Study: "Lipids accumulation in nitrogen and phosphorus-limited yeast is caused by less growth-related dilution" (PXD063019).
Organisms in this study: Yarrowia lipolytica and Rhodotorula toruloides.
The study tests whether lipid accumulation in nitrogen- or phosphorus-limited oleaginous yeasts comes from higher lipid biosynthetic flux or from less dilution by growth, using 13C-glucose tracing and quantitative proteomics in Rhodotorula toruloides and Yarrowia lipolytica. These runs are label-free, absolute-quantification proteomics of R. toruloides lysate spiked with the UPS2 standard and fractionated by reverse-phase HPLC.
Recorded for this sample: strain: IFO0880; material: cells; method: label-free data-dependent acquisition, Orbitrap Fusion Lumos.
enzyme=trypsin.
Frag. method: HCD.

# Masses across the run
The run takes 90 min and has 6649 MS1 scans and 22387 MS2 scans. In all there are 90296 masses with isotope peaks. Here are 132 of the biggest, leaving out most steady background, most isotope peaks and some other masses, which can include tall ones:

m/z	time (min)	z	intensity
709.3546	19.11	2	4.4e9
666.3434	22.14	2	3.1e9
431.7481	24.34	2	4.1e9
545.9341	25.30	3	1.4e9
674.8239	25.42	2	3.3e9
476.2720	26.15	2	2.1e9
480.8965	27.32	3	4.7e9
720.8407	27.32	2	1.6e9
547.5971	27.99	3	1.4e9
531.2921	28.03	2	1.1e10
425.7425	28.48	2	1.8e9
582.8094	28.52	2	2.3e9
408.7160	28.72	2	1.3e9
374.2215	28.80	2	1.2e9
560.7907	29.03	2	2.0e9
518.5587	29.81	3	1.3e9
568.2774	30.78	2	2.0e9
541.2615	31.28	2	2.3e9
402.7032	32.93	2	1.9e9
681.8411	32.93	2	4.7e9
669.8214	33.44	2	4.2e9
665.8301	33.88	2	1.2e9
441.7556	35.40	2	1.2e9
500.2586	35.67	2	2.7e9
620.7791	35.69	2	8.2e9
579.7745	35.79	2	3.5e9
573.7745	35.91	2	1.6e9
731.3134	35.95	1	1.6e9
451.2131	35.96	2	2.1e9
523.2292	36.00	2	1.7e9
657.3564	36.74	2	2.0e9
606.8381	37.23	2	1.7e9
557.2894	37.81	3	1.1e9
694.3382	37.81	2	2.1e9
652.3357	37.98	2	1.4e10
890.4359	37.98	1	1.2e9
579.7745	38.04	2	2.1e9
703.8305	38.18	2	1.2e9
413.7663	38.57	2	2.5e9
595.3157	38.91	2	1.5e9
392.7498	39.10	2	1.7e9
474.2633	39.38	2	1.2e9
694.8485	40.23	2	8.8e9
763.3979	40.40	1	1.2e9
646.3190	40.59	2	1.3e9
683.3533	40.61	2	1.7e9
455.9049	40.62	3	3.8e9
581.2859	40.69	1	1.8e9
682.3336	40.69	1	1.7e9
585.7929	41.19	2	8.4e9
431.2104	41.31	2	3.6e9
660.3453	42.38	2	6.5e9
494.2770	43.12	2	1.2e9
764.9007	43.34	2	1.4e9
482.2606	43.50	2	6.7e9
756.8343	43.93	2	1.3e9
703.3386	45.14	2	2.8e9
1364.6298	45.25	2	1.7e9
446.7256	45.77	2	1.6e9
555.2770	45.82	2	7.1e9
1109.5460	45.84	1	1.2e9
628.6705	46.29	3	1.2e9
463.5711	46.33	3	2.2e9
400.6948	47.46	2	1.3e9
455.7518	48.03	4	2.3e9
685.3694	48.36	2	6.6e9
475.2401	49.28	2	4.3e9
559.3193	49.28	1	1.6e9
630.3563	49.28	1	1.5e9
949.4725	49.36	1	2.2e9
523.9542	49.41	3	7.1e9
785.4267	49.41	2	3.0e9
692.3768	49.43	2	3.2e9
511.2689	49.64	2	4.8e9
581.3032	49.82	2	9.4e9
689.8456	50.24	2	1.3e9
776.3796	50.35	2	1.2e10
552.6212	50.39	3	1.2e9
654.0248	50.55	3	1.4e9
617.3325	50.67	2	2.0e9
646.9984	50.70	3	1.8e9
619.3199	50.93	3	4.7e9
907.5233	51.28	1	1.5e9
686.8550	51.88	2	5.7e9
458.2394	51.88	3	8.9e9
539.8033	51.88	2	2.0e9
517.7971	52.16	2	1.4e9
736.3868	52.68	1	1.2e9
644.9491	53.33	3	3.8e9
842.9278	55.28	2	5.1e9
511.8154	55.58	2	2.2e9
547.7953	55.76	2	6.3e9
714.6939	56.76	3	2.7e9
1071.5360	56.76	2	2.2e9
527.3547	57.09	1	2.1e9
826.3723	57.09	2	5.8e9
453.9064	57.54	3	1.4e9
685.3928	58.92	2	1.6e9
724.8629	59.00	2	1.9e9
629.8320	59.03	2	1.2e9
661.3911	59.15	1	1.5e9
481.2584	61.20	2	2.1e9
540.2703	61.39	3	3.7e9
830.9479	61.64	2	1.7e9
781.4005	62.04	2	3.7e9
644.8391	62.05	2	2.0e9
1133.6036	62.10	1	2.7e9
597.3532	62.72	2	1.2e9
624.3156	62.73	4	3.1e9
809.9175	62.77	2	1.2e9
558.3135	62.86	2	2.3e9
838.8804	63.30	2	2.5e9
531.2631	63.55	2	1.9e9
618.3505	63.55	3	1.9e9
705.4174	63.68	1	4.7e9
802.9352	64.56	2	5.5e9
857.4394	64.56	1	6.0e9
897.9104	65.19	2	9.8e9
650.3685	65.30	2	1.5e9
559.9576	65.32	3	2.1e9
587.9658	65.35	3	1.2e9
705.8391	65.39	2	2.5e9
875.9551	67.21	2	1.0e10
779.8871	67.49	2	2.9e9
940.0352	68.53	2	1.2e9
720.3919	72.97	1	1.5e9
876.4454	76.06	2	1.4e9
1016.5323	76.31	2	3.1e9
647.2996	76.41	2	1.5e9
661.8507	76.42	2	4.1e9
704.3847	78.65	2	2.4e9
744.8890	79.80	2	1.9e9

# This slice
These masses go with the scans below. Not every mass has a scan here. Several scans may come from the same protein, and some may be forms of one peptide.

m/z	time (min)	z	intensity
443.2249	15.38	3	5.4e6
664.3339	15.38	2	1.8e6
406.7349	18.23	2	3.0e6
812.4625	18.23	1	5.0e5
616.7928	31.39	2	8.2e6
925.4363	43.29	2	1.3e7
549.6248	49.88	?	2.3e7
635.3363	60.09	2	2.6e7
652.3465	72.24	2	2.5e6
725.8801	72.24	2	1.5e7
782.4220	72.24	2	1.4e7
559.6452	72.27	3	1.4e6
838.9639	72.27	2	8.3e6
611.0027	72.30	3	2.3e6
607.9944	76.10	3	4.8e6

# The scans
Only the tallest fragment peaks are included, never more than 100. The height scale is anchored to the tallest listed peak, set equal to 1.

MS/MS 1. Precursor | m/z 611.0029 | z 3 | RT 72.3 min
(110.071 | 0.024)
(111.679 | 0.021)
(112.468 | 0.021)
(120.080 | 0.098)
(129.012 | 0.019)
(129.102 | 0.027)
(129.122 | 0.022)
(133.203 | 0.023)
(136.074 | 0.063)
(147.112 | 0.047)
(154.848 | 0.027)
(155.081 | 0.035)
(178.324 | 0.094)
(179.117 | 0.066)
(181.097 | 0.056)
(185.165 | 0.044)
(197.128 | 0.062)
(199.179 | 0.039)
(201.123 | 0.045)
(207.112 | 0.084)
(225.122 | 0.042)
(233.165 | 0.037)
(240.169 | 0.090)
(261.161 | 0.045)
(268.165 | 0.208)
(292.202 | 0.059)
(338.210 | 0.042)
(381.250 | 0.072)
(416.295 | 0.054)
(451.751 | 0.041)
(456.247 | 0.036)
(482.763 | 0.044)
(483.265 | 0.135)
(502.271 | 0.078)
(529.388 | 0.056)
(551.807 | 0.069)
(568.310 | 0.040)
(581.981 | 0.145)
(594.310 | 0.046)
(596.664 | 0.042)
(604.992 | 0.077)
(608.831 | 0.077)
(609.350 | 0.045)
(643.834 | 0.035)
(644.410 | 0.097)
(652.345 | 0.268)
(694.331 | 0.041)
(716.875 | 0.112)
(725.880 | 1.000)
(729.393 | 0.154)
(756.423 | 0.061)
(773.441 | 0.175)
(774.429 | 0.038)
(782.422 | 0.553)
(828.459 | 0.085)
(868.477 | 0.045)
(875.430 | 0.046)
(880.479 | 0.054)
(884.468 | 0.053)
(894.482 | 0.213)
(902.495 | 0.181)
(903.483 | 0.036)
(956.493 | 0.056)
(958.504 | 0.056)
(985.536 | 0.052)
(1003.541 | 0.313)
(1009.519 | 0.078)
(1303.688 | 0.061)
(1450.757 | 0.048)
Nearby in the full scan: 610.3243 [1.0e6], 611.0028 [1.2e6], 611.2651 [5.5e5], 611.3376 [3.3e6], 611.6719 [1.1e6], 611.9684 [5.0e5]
Peaks accounted for: y1 +K (147.112), y3 +LR (416.295), y4 +I (529.388), y5 +D (644.410), y6 +E (773.441), y7 +E (902.495), y7^2 (451.751), y8 +T (1003.541), y8^2 (502.271), y9^2 +V (551.807), y10^2 +N (608.831), y11 +S (1303.688), y11^2 (652.345), y12 +F (1450.757), y12^2 (725.880), y13^2 +I (782.422), y15^2 +T[Dehydrated]L (880.479), b2 +AT[Dehydrated] (155.081), b3 +L (268.165), b4 +I (381.250), b7 +FSN (729.393), b8 +V (828.459), y1-H2O (129.102), y6-NH3 (756.423), y7-H2O (884.468), y8-H2O (985.536), y11-NH3^2 (643.834), y12-H2O^2 (716.875), a3 (240.169), p-H2O^3 (604.992), internal-T[Dehydrated]L-H2O (179.117), internal-T[Dehydrated]L (197.128), internal-VT (201.123), internal-IF-CO (233.165), internal-IF (261.161), imm F (120.080)
Peptide matches:
  AT[Dehydrated]LIFSNVTEEDILRK: 90%
Protein: cytochrome-b5 reductase (FGENESH: predicted gene_7.5, A0A0K3CDE6)

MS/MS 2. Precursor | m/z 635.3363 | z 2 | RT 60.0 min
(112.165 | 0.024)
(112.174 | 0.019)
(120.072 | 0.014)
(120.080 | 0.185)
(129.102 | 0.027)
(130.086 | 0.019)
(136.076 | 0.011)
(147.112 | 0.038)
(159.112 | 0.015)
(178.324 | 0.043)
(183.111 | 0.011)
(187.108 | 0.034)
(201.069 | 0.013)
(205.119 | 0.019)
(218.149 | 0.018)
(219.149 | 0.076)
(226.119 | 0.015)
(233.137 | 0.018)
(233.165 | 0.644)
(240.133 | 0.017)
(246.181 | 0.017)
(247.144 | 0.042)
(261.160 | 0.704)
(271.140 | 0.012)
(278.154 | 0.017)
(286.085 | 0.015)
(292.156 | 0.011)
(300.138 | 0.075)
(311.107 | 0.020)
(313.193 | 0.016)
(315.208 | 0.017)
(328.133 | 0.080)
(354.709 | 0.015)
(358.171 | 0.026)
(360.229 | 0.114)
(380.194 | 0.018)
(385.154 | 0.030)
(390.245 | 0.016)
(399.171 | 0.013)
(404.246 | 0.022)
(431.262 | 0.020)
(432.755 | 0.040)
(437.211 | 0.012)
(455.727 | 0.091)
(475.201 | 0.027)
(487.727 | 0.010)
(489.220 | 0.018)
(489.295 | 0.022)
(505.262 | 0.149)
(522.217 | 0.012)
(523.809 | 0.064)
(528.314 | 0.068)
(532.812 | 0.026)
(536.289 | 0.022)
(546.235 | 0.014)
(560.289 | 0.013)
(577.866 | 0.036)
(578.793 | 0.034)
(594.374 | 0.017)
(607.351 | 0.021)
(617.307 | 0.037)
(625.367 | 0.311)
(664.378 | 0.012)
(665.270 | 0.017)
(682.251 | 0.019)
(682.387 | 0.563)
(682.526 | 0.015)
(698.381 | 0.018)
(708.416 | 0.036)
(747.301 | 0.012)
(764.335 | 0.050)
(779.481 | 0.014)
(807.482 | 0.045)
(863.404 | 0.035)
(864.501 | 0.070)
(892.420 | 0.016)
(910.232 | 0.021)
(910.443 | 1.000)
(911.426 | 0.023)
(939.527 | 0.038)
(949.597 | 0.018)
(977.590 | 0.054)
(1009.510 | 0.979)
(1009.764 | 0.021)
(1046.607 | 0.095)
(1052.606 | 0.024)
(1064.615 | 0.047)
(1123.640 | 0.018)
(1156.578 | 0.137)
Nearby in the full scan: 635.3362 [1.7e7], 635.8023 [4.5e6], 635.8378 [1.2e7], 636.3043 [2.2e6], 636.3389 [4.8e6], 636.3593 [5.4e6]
Peaks accounted for: y1 +K (147.112), y2 +V (246.181), y4 +GQ (431.262), y5 +P (528.314), y6 +P (625.367), y7 +G (682.387), y8 +C[Nethylmaleimide] (910.443), y8^2 (455.727), y9 +V (1009.510), y9^2 (505.262), y10 +F (1156.578), y10^2 (578.793), b2 +IF (261.160), b3 +V (360.229), y1-H2O (129.102), y1-NH3 (130.086), a2 (233.165), internal-FV-CO (219.149), internal-FV (247.144), internal-C[Nethylmaleimide]G (286.085), internal-VC[Nethylmaleimide]-CO (300.138), internal-VC[Nethylmaleimide] (328.133), internal-PPGQ (380.194), internal-VC[Nethylmaleimide]G (385.154), internal-FVC[Nethylmaleimide] (475.201), imm F (120.080)
Peptide matches:
  IFVC[Nethylmaleimide]GPPGQVK: 99%
Protein: cytochrome-b5 reductase (FGENESH: predicted gene_7.5, A0A0K3CDE6)

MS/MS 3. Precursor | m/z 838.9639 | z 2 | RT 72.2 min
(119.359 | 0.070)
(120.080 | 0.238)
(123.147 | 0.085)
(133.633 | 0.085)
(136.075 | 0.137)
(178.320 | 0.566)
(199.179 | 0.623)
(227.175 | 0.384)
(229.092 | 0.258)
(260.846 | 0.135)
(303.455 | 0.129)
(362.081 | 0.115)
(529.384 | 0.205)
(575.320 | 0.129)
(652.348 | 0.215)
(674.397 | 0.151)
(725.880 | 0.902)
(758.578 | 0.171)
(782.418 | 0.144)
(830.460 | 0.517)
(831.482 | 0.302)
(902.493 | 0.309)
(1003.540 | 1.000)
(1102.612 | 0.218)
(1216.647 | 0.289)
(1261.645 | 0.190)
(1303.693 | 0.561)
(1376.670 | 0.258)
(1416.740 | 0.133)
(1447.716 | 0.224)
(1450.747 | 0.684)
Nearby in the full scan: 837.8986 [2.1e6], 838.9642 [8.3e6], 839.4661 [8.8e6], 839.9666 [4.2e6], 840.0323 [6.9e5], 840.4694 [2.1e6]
Relative to scan 1, the neutral mass is about 154.07 Da lighter. The peaks in common include that scan's y4, y7, y8, y11, y11^2, y12, y12^2 and y13^2. Shifted by that mass: that scan's b4 to 227.175 (b2 here), b7 to 575.320 (b5 here), b8 to 674.397 (b6 here).
Peaks accounted for: y4 (529.384), y7 +EED (902.493), y8 +T (1003.540), y9 +V (1102.612), y10 +N (1216.647), y11 +S (1303.693), y11^2 (652.348), y12 +F (1450.747), y12^2 (725.880), y13^2 +I (782.418), b2 +LI (227.175), b5 +FSN (575.320), b6 +V (674.397), b11 (1261.645), a2 (199.179), p-NH3^2 (830.460), imm F (120.080)
Peptide matches:
  LIFSNVTEEDILRK: 99%
Protein: cytochrome-b5 reductase (FGENESH: predicted gene_7.5, A0A0K3CDE6)

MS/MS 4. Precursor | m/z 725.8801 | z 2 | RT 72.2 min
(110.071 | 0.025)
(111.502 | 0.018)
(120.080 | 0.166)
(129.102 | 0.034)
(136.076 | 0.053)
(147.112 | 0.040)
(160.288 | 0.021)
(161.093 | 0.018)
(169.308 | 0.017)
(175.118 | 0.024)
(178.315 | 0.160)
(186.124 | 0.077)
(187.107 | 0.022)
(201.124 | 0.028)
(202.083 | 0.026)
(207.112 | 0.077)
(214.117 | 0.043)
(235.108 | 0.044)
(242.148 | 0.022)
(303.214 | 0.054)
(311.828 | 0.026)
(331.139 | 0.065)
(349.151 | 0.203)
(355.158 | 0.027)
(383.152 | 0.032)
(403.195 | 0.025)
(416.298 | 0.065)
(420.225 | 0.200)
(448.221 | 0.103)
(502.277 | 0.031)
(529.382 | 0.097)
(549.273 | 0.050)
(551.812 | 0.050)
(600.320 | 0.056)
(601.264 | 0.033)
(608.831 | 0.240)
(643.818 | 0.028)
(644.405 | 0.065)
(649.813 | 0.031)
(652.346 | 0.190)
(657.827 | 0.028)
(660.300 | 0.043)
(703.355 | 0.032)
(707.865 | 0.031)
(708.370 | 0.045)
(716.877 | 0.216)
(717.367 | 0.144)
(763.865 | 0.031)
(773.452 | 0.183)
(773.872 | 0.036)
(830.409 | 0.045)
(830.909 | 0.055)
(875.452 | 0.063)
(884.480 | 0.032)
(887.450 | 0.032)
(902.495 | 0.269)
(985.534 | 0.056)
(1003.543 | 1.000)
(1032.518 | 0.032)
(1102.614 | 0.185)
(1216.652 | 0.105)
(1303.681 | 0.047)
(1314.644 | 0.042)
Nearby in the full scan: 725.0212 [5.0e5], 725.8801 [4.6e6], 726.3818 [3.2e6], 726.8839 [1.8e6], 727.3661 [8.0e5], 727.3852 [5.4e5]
Compared with scan 3, this peptide measures about 226.17 Da lighter. The peaks in common include that scan's y4, y7, y8, y9, y10, y11 and y11^2. Shifted by that mass: scan 3's b5 to 349.151 (b3 here), b6 to 448.221 (b4 here).
Peaks accounted for: y1 +K (147.112), y2 +R (303.214), y3 +L (416.298), y4 +I (529.382), y5 +D (644.405), y6 +E (773.452), y7 +E (902.495), y8 +T (1003.543), y8^2 (502.277), y9 +V (1102.614), y9^2 (551.812), y10 +N (1216.652), y10^2 (608.831), y11 +S (1303.681), y11^2 (652.346), b2 +FS (235.108), b3 +N (349.151), b4 +V (448.221), y1-H2O (129.102), y7-H2O (884.480), y8-H2O (985.534), y10-NH3^2 (600.320), b3-H2O (331.139), b6-H2O (660.300), b11-H2O^2 (643.818), a2 (207.112), a4 (420.225), p-H2O^2 (716.877), p-NH3^2 (717.367), internal-NV-CO (186.124), internal-VT (201.124), internal-SN (202.083), internal-NV (214.117), imm F (120.080)
Peptide matches:
  FSNVTEEDILRK: 99%
Protein: cytochrome-b5 reductase (FGENESH: predicted gene_7.5, A0A0K3CDE6)

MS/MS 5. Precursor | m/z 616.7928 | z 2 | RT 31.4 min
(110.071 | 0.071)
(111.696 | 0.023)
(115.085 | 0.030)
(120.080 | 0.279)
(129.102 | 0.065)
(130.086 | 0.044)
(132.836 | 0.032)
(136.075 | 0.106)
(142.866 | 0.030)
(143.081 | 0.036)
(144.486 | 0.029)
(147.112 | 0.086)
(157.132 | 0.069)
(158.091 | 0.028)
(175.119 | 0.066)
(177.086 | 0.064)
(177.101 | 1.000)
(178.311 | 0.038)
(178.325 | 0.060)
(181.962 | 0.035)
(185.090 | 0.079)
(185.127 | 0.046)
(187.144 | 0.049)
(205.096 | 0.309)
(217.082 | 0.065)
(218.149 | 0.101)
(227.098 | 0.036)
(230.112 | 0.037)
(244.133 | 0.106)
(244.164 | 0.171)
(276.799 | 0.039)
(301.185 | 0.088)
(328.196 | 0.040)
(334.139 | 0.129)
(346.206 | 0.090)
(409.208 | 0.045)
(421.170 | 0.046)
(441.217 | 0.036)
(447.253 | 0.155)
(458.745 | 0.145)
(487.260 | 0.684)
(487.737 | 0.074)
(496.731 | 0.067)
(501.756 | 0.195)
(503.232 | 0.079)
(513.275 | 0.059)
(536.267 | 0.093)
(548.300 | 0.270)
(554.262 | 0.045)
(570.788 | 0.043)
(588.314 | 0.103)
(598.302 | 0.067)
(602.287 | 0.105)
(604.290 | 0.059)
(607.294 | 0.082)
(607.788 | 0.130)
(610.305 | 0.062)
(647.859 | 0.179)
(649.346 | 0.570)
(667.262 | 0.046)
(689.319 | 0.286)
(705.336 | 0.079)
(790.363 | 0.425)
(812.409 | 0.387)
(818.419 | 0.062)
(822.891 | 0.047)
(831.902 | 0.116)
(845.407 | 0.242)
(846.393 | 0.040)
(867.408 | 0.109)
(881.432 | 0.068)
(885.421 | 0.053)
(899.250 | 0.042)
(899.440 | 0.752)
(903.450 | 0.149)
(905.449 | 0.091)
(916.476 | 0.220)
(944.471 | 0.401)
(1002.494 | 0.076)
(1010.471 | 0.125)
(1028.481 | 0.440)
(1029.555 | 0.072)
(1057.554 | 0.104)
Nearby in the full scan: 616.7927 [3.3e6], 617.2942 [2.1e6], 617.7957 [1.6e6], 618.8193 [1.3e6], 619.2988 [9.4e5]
Peaks accounted for: y1 +K (147.112), y2 +A (218.149), y3 +Q (346.206), y4 +T (447.253), y5 +T (548.300), y6 +T (649.346), y7 +Y (812.409), y8 +S (899.440), y9 +E (1028.481), b2 +GF (205.096), b3 +E (334.139), b4 +S (421.170), y1-H2O (129.102), y1-NH3 (130.086), y3-H2O (328.196), y8-H2O (881.432), y8-H2O^2 (441.217), y9-H2O (1010.471), b6-H2O (667.262), a2 (177.101), p-H2O^2 (607.788), internal-ES (217.082), internal-TQ (230.112), imm F (120.080), imm Y (136.075)
Peptide matches:
  GFESYTTTQAK: 99%
Protein: BY PROTMAP: gi|472585603|gb|EMS23154.1| splicing factor U2AF 65 kDa subunit [Rhodosporidium toruloides NP11] gi|647400712|emb|CDR46411.1| RHTO0S12e04170g1_1 [Rhodosporidium toruloides] (FGENESH: predicted gene_14.93, A0A0K3CPQ8)

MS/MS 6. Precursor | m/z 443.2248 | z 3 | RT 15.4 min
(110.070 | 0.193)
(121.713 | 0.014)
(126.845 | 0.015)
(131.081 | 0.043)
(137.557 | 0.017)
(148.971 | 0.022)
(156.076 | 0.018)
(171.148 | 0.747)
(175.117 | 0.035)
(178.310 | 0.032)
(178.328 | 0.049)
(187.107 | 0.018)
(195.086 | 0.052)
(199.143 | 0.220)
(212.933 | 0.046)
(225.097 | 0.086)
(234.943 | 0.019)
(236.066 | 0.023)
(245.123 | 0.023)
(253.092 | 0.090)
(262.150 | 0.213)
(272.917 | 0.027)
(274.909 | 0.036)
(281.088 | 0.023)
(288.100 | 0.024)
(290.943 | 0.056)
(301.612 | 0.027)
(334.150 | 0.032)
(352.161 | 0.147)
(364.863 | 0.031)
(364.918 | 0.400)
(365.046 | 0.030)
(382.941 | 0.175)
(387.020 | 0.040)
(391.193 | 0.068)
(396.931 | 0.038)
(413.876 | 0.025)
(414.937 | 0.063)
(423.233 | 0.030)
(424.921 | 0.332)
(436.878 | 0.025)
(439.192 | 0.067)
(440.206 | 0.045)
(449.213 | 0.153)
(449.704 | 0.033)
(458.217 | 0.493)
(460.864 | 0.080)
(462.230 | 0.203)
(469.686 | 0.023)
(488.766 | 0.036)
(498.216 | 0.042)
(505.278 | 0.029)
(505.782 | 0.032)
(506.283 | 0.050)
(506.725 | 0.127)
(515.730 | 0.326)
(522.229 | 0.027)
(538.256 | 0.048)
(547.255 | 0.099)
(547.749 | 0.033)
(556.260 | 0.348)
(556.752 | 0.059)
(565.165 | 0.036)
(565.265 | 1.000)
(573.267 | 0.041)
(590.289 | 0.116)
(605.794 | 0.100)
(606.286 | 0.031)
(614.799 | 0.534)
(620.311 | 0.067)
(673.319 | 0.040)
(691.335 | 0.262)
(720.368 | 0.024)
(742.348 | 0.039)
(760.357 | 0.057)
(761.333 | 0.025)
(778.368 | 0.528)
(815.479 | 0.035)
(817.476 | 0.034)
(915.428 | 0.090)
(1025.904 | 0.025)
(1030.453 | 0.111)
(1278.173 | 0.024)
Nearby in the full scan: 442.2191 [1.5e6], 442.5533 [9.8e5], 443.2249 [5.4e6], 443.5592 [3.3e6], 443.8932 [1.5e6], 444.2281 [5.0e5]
Peaks accounted for: y1 +R (175.117), y2 +S (262.150), y3 +E (391.193), y4 +A (462.230), y5 +Q (590.289), y6 +T (691.335), y7 +S (778.368), y8 +H (915.428), y8^2 (458.217), y9 +D (1030.453), y9^2 (515.730), y10^2 +V (565.265), y11^2 +V (614.799), b2 +VV (199.143), y2-NH3 (245.123), y5-NH3 (573.267), y6-H2O (673.319), y7-H2O (760.357), y8-H2O^2 (449.213), y8-NH3^2 (449.704), y9-H2O^2 (506.725), y10-H2O^2 (556.260), y10-NH3^2 (556.752), y11-H2O^2 (605.794), y11-NH3^2 (606.286), b7-H2O (720.368), a2 (171.148), internal-HS (225.097), internal-DH (253.092), internal-VDH (352.161), internal-VDHS (439.192), imm H (110.070)
Peptide matches:
  VVVDHSTQAESR: 99%
Protein: FGENESH: predicted gene_2.1 protein (FGENESH: predicted gene_2.1, A0A0K3CCS8)

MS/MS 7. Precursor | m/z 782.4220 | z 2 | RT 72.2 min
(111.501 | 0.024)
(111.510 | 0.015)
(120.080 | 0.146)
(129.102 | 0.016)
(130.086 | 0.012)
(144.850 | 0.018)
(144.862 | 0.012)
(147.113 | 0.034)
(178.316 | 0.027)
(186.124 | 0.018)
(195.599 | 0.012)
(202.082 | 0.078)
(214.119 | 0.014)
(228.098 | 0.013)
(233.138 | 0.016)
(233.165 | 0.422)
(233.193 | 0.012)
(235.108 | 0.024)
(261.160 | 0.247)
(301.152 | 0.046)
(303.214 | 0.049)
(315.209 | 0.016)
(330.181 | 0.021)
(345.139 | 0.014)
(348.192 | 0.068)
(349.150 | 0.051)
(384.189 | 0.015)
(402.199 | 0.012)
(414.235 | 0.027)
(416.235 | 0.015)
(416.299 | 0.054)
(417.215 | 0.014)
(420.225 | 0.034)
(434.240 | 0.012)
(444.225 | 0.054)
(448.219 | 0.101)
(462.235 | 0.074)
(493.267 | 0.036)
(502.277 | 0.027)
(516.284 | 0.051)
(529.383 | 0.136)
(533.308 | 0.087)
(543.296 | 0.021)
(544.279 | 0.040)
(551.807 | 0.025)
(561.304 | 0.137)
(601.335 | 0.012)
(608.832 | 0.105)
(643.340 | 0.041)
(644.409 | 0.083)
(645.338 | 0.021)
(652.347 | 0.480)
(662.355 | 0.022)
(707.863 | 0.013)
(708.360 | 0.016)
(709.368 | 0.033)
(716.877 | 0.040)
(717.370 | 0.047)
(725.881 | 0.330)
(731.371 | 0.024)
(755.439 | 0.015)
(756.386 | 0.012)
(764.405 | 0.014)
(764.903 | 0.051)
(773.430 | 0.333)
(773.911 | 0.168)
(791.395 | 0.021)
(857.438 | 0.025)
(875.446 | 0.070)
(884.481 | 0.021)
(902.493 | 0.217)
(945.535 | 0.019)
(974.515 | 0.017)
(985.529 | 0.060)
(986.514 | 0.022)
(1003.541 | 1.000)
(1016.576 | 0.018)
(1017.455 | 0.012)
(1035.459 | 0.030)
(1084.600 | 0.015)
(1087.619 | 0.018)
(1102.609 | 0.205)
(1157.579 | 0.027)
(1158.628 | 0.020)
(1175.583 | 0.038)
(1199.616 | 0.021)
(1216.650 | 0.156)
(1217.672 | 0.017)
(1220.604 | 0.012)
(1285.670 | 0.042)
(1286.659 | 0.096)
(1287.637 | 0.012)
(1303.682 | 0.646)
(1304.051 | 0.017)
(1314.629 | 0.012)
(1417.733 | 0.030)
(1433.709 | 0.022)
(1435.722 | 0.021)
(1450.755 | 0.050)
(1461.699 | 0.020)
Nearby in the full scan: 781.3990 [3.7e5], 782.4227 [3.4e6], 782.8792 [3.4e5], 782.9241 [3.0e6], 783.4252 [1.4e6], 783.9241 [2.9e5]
Against scan 3, this peptide measures about 113.08 Da lighter. Recurring here: that scan's y7, y8, y9, y10, y11, y11^2, y12 and y12^2. Moved by the same mass: scan 3's b5 to 462.235 (b4 here), b6 to 561.304 (b5 here).
Peaks accounted for: y1 +K (147.113), y2 +R (303.214), y3 +L (416.299), y4 +I (529.383), y5 +D (644.409), y7 +EE (902.493), y8 +T (1003.541), y8^2 (502.277), y9 +V (1102.609), y9^2 (551.807), y10 +N (1216.650), y10^2 (608.832), y11 +S (1303.682), y11^2 (652.347), y12 +F (1450.755), y12^2 (725.881), b2 +IF (261.160), b3 +S (348.192), b4 +N (462.235), b5 +V (561.304), b6 +T (662.355), b7 +E (791.395), b9 +ED (1035.459), b12 +ILR (1417.733), b12^2 (709.368), y1-H2O (129.102), y1-NH3 (130.086), y6-H2O (755.439), y7-H2O (884.481), y8-H2O (985.529), y8-NH3 (986.514), y8-H2O^2 (493.267), y9-H2O (1084.600), y10-NH3 (1199.616), y11-H2O (1285.670), y11-NH3 (1286.659), y11-H2O^2 (643.340), y12-H2O^2 (716.877), y12-NH3^2 (717.370), b3-H2O (330.181), b4-H2O (444.225), b5-H2O (543.296), b5-NH3 (544.279), b9-H2O (1017.455), a2 (233.165), a4 (434.240), a5 (533.308), p-NH3^2 (773.911), internal-NV-CO (186.124), internal-SN (202.082), internal-NV (214.119), internal-FS (235.108), internal-SNV (301.152), internal-FSN (349.150), internal-SNVT (402.199), internal-FSNV (448.219), imm F (120.080)
Peptide matches:
  IFSNVTEEDILRK: 99%
Protein: cytochrome-b5 reductase (FGENESH: predicted gene_7.5, A0A0K3CDE6)

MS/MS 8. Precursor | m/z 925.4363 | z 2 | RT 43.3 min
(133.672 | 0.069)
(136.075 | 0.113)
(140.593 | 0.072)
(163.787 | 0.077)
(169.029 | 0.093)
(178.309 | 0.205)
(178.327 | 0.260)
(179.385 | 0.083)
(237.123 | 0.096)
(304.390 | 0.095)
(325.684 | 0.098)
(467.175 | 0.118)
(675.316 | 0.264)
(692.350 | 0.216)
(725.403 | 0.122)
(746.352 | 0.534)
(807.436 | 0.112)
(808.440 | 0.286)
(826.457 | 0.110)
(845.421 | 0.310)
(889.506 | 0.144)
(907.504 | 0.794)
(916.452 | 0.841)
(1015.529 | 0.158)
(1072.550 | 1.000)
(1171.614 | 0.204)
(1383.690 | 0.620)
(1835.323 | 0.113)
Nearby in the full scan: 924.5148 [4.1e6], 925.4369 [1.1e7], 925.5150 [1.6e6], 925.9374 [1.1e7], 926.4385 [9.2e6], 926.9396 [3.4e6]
Peaks accounted for: y8 (675.316), y9 +A (746.352), y10 +V (845.421), y11 +A (916.452), y12 +V (1015.529), y13 +G (1072.550), y14 +V (1171.614), y16 +PD (1383.690), y16^2 (692.350), b4 (467.175), a2 (237.123), imm Y (136.075)
Peptide matches:
  YTDSPDVGVAVAGNAGSGGR: 90%
Protein: FGENESH: predicted gene_2.1 protein (FGENESH: predicted gene_2.1, A0A0K3CCS8)

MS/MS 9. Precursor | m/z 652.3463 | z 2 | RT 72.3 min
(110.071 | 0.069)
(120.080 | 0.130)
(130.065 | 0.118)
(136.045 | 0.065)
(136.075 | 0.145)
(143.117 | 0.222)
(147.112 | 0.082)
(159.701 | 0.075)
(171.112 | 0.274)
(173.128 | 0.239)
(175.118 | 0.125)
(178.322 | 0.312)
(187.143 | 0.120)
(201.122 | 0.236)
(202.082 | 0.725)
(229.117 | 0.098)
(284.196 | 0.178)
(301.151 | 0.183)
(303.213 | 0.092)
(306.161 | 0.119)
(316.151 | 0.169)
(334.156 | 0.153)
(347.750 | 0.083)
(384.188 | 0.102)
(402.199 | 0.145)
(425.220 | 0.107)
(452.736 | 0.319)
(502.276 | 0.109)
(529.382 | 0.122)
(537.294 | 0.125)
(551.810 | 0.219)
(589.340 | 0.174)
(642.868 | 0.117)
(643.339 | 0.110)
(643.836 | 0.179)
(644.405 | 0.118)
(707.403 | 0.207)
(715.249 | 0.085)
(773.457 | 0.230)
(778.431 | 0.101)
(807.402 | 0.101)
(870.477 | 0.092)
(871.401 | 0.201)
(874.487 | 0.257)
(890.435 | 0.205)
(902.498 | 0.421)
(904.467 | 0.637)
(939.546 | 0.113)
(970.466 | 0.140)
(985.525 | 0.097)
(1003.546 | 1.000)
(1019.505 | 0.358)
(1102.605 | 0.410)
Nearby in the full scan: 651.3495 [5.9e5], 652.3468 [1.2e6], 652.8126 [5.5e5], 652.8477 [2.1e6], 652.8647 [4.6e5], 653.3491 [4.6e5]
Against scan 4, the neutral mass is about 147.07 Da lighter. The two peak together, so the shorter may have broken off the longer in the ion source. Recurring here: that scan's y4, y5, y6, y7, y8, y8^2, y9 and y9^2. Moved by the same mass: that scan's b3 to 202.082 (b2 here), b4 to 301.151 (b3 here).
Peaks accounted for: y1 +K (147.112), y2 +R (303.213), y4 +IL (529.382), y5 +D (644.405), y6 +E (773.457), y7 +E (902.498), y8 +T (1003.546), y8^2 (502.276), y9 +V (1102.605), y9^2 (551.810), b2 +SN (202.082), b3 +V (301.151), b4 +T (402.199), y8-H2O (985.525), b4-H2O (384.188), p-H2O^2 (643.339), p-NH3^2 (643.836), internal-VT-CO (173.128), internal-VT (201.122), internal-DI (229.117)
Peptide matches:
  SNVTEEDILRK: 99%
Protein: cytochrome-b5 reductase (FGENESH: predicted gene_7.5, A0A0K3CDE6)

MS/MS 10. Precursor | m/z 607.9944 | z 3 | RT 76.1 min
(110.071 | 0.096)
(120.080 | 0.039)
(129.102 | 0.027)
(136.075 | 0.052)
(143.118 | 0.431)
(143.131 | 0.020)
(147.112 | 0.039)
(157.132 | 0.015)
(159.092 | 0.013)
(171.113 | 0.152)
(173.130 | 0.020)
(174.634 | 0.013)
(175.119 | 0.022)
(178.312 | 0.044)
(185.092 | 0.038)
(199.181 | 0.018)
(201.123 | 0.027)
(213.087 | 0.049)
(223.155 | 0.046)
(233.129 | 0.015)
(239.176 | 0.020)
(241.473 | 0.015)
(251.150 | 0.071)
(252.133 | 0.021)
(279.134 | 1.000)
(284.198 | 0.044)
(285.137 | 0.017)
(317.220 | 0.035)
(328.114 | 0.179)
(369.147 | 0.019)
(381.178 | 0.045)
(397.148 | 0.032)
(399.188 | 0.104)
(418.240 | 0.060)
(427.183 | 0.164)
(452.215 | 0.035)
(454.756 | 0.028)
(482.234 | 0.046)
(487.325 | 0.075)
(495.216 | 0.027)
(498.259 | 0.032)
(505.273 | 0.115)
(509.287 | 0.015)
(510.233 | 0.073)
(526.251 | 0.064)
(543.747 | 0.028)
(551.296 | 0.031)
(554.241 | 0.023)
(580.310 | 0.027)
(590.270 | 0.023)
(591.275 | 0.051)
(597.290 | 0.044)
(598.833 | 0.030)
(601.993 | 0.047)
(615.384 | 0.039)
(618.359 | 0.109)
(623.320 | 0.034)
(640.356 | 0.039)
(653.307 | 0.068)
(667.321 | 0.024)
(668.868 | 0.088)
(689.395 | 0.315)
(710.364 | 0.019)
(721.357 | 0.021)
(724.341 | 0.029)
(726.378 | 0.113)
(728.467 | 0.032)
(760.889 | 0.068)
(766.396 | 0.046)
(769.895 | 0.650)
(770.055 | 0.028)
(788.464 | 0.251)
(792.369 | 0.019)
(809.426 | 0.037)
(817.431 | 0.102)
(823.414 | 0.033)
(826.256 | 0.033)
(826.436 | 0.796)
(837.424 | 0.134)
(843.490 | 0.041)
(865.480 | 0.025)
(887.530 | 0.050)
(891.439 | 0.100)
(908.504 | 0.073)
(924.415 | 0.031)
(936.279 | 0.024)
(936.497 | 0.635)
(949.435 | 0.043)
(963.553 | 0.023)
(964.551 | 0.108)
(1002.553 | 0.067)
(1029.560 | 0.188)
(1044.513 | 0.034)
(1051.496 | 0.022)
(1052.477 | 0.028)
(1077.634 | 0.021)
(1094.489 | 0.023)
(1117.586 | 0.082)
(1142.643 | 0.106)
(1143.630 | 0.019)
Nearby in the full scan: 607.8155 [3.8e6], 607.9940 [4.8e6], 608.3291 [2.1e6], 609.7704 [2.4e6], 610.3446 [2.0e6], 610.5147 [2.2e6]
Peaks accounted for: y1 +K (147.112), y3 +GL (317.220), y5 +GL (487.325), y6 +Q (615.384), y7 +L (728.467), y8 +D (843.490), y10 +GE (1029.560), y11 +L (1142.643), y12^2 +H (640.356), y13^2 +G (668.868), y14^2 +D (726.378), y15^2 +S (769.895), y16^2 +L (826.436), y16^3 (551.296), b2 +GL (171.113), b3 +L (284.198), y1-H2O (129.102), y15-H2O^2 (760.889), y16-H2O^2 (817.431), a2 (143.118), p-H2O^3 (601.993), internal-SDGH (397.148), imm H (110.071)
Peptide matches:
  GLLSDGHLGEDLQGLGLK: 99%
Protein: BY PROTMAP: gi|472585603|gb|EMS23154.1| splicing factor U2AF 65 kDa subunit [Rhodosporidium toruloides NP11] gi|647400712|emb|CDR46411.1| RHTO0S12e04170g1_1 [Rhodosporidium toruloides] (FGENESH: predicted gene_14.93, A0A0K3CPQ8)

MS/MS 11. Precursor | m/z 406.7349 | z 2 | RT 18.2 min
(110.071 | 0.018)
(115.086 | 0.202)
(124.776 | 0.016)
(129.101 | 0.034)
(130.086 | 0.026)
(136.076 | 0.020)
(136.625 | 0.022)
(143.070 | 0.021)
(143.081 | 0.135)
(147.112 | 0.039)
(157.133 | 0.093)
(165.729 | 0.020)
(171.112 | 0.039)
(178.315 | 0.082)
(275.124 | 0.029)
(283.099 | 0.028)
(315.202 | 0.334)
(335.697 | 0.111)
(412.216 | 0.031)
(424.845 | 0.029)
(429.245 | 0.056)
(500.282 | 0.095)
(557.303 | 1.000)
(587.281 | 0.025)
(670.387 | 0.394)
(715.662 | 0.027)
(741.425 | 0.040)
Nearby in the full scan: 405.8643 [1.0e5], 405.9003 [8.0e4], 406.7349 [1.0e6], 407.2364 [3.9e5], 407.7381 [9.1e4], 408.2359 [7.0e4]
Peaks accounted for: y1 +K (147.112), y3 +PA (315.202), y4 +N (429.245), y5 +A (500.282), y6 +G (557.303), y7 +I (670.387), y7^2 (335.697), y8 +A (741.425), b2 +AA (143.081), y1-H2O (129.101), y1-NH3 (130.086), y4-NH3 (412.216), a2 (115.086), internal-IG (171.112)
Peptide matches:
  AAIGANPAK: 99%
Protein: BY PROTMAP: gi|472585603|gb|EMS23154.1| splicing factor U2AF 65 kDa subunit [Rhodosporidium toruloides NP11] gi|647400712|emb|CDR46411.1| RHTO0S12e04170g1_1 [Rhodosporidium toruloides] (FGENESH: predicted gene_14.93, A0A0K3CPQ8)

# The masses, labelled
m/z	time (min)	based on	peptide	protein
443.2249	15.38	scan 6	VVVDHSTQAESR	FGENESH: predicted gene_2.1 protein (A0A0K3CCS8)
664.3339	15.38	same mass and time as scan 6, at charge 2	VVVDHSTQAESR	FGENESH: predicted gene_2.1 protein (A0A0K3CCS8)
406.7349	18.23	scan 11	AAIGANPAK	BY PROTMAP: gi|472585603|gb|EMS23154.1| splicing factor U2AF 65 kDa subunit [Rhodosporidium toruloides NP11] gi|647400712|emb|CDR46411.1| RHTO0S12e04170g1_1 [Rhodosporidium toruloides] (A0A0K3CPQ8)
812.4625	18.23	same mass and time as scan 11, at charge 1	AAIGANPAK	BY PROTMAP: gi|472585603|gb|EMS23154.1| splicing factor U2AF 65 kDa subunit [Rhodosporidium toruloides NP11] gi|647400712|emb|CDR46411.1| RHTO0S12e04170g1_1 [Rhodosporidium toruloides] (A0A0K3CPQ8)
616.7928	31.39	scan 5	GFESYTTTQAK	BY PROTMAP: gi|472585603|gb|EMS23154.1| splicing factor U2AF 65 kDa subunit [Rhodosporidium toruloides NP11] gi|647400712|emb|CDR46411.1| RHTO0S12e04170g1_1 [Rhodosporidium toruloides] (A0A0K3CPQ8)
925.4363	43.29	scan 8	YTDSPDVGVAVAGNAGSGGR	FGENESH: predicted gene_2.1 protein (A0A0K3CCS8)
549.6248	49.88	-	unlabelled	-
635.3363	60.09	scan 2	IFVC[Nethylmaleimide]GPPGQVK	cytochrome-b5 reductase (A0A0K3CDE6)
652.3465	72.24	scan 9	SNVTEEDILRK	cytochrome-b5 reductase (A0A0K3CDE6)
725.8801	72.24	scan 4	FSNVTEEDILRK	cytochrome-b5 reductase (A0A0K3CDE6)
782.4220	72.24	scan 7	IFSNVTEEDILRK	cytochrome-b5 reductase (A0A0K3CDE6)
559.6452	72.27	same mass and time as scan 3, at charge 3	LIFSNVTEEDILRK	cytochrome-b5 reductase (A0A0K3CDE6)
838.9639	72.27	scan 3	LIFSNVTEEDILRK	cytochrome-b5 reductase (A0A0K3CDE6)
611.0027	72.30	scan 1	AT[Dehydrated]LIFSNVTEEDILRK	cytochrome-b5 reductase (A0A0K3CDE6)
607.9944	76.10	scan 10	GLLSDGHLGEDLQGLGLK	BY PROTMAP: gi|472585603|gb|EMS23154.1| splicing factor U2AF 65 kDa subunit [Rhodosporidium toruloides NP11] gi|647400712|emb|CDR46411.1| RHTO0S12e04170g1_1 [Rhodosporidium toruloides] (A0A0K3CPQ8)

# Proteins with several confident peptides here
- Scans 1, 2, 3, 4, 7 and 9: 6 peptides of cytochrome-b5 reductase (FGENESH: predicted gene_7.5, A0A0K3CDE6). These scans cover residues 252-267 and 324-334 of its 368 residues.
- Scans 5, 10 and 11: 3 peptides of BY PROTMAP: gi|472585603|gb|EMS23154.1| splicing factor U2AF 65 kDa subunit [Rhodosporidium toruloides NP11] gi|647400712|emb|CDR46411.1| RHTO0S12e04170g1_1 [Rhodosporidium toruloides] (FGENESH: predicted gene_14.93, A0A0K3CPQ8). These scans cover residues 198-208, 287-304 and 456-464 of its 610 residues.
- Scans 6 and 8: 2 peptides of FGENESH: predicted gene_2.1 protein (FGENESH: predicted gene_2.1, A0A0K3CCS8). These scans cover residues 89-108 and 722-733 of its 1085 residues.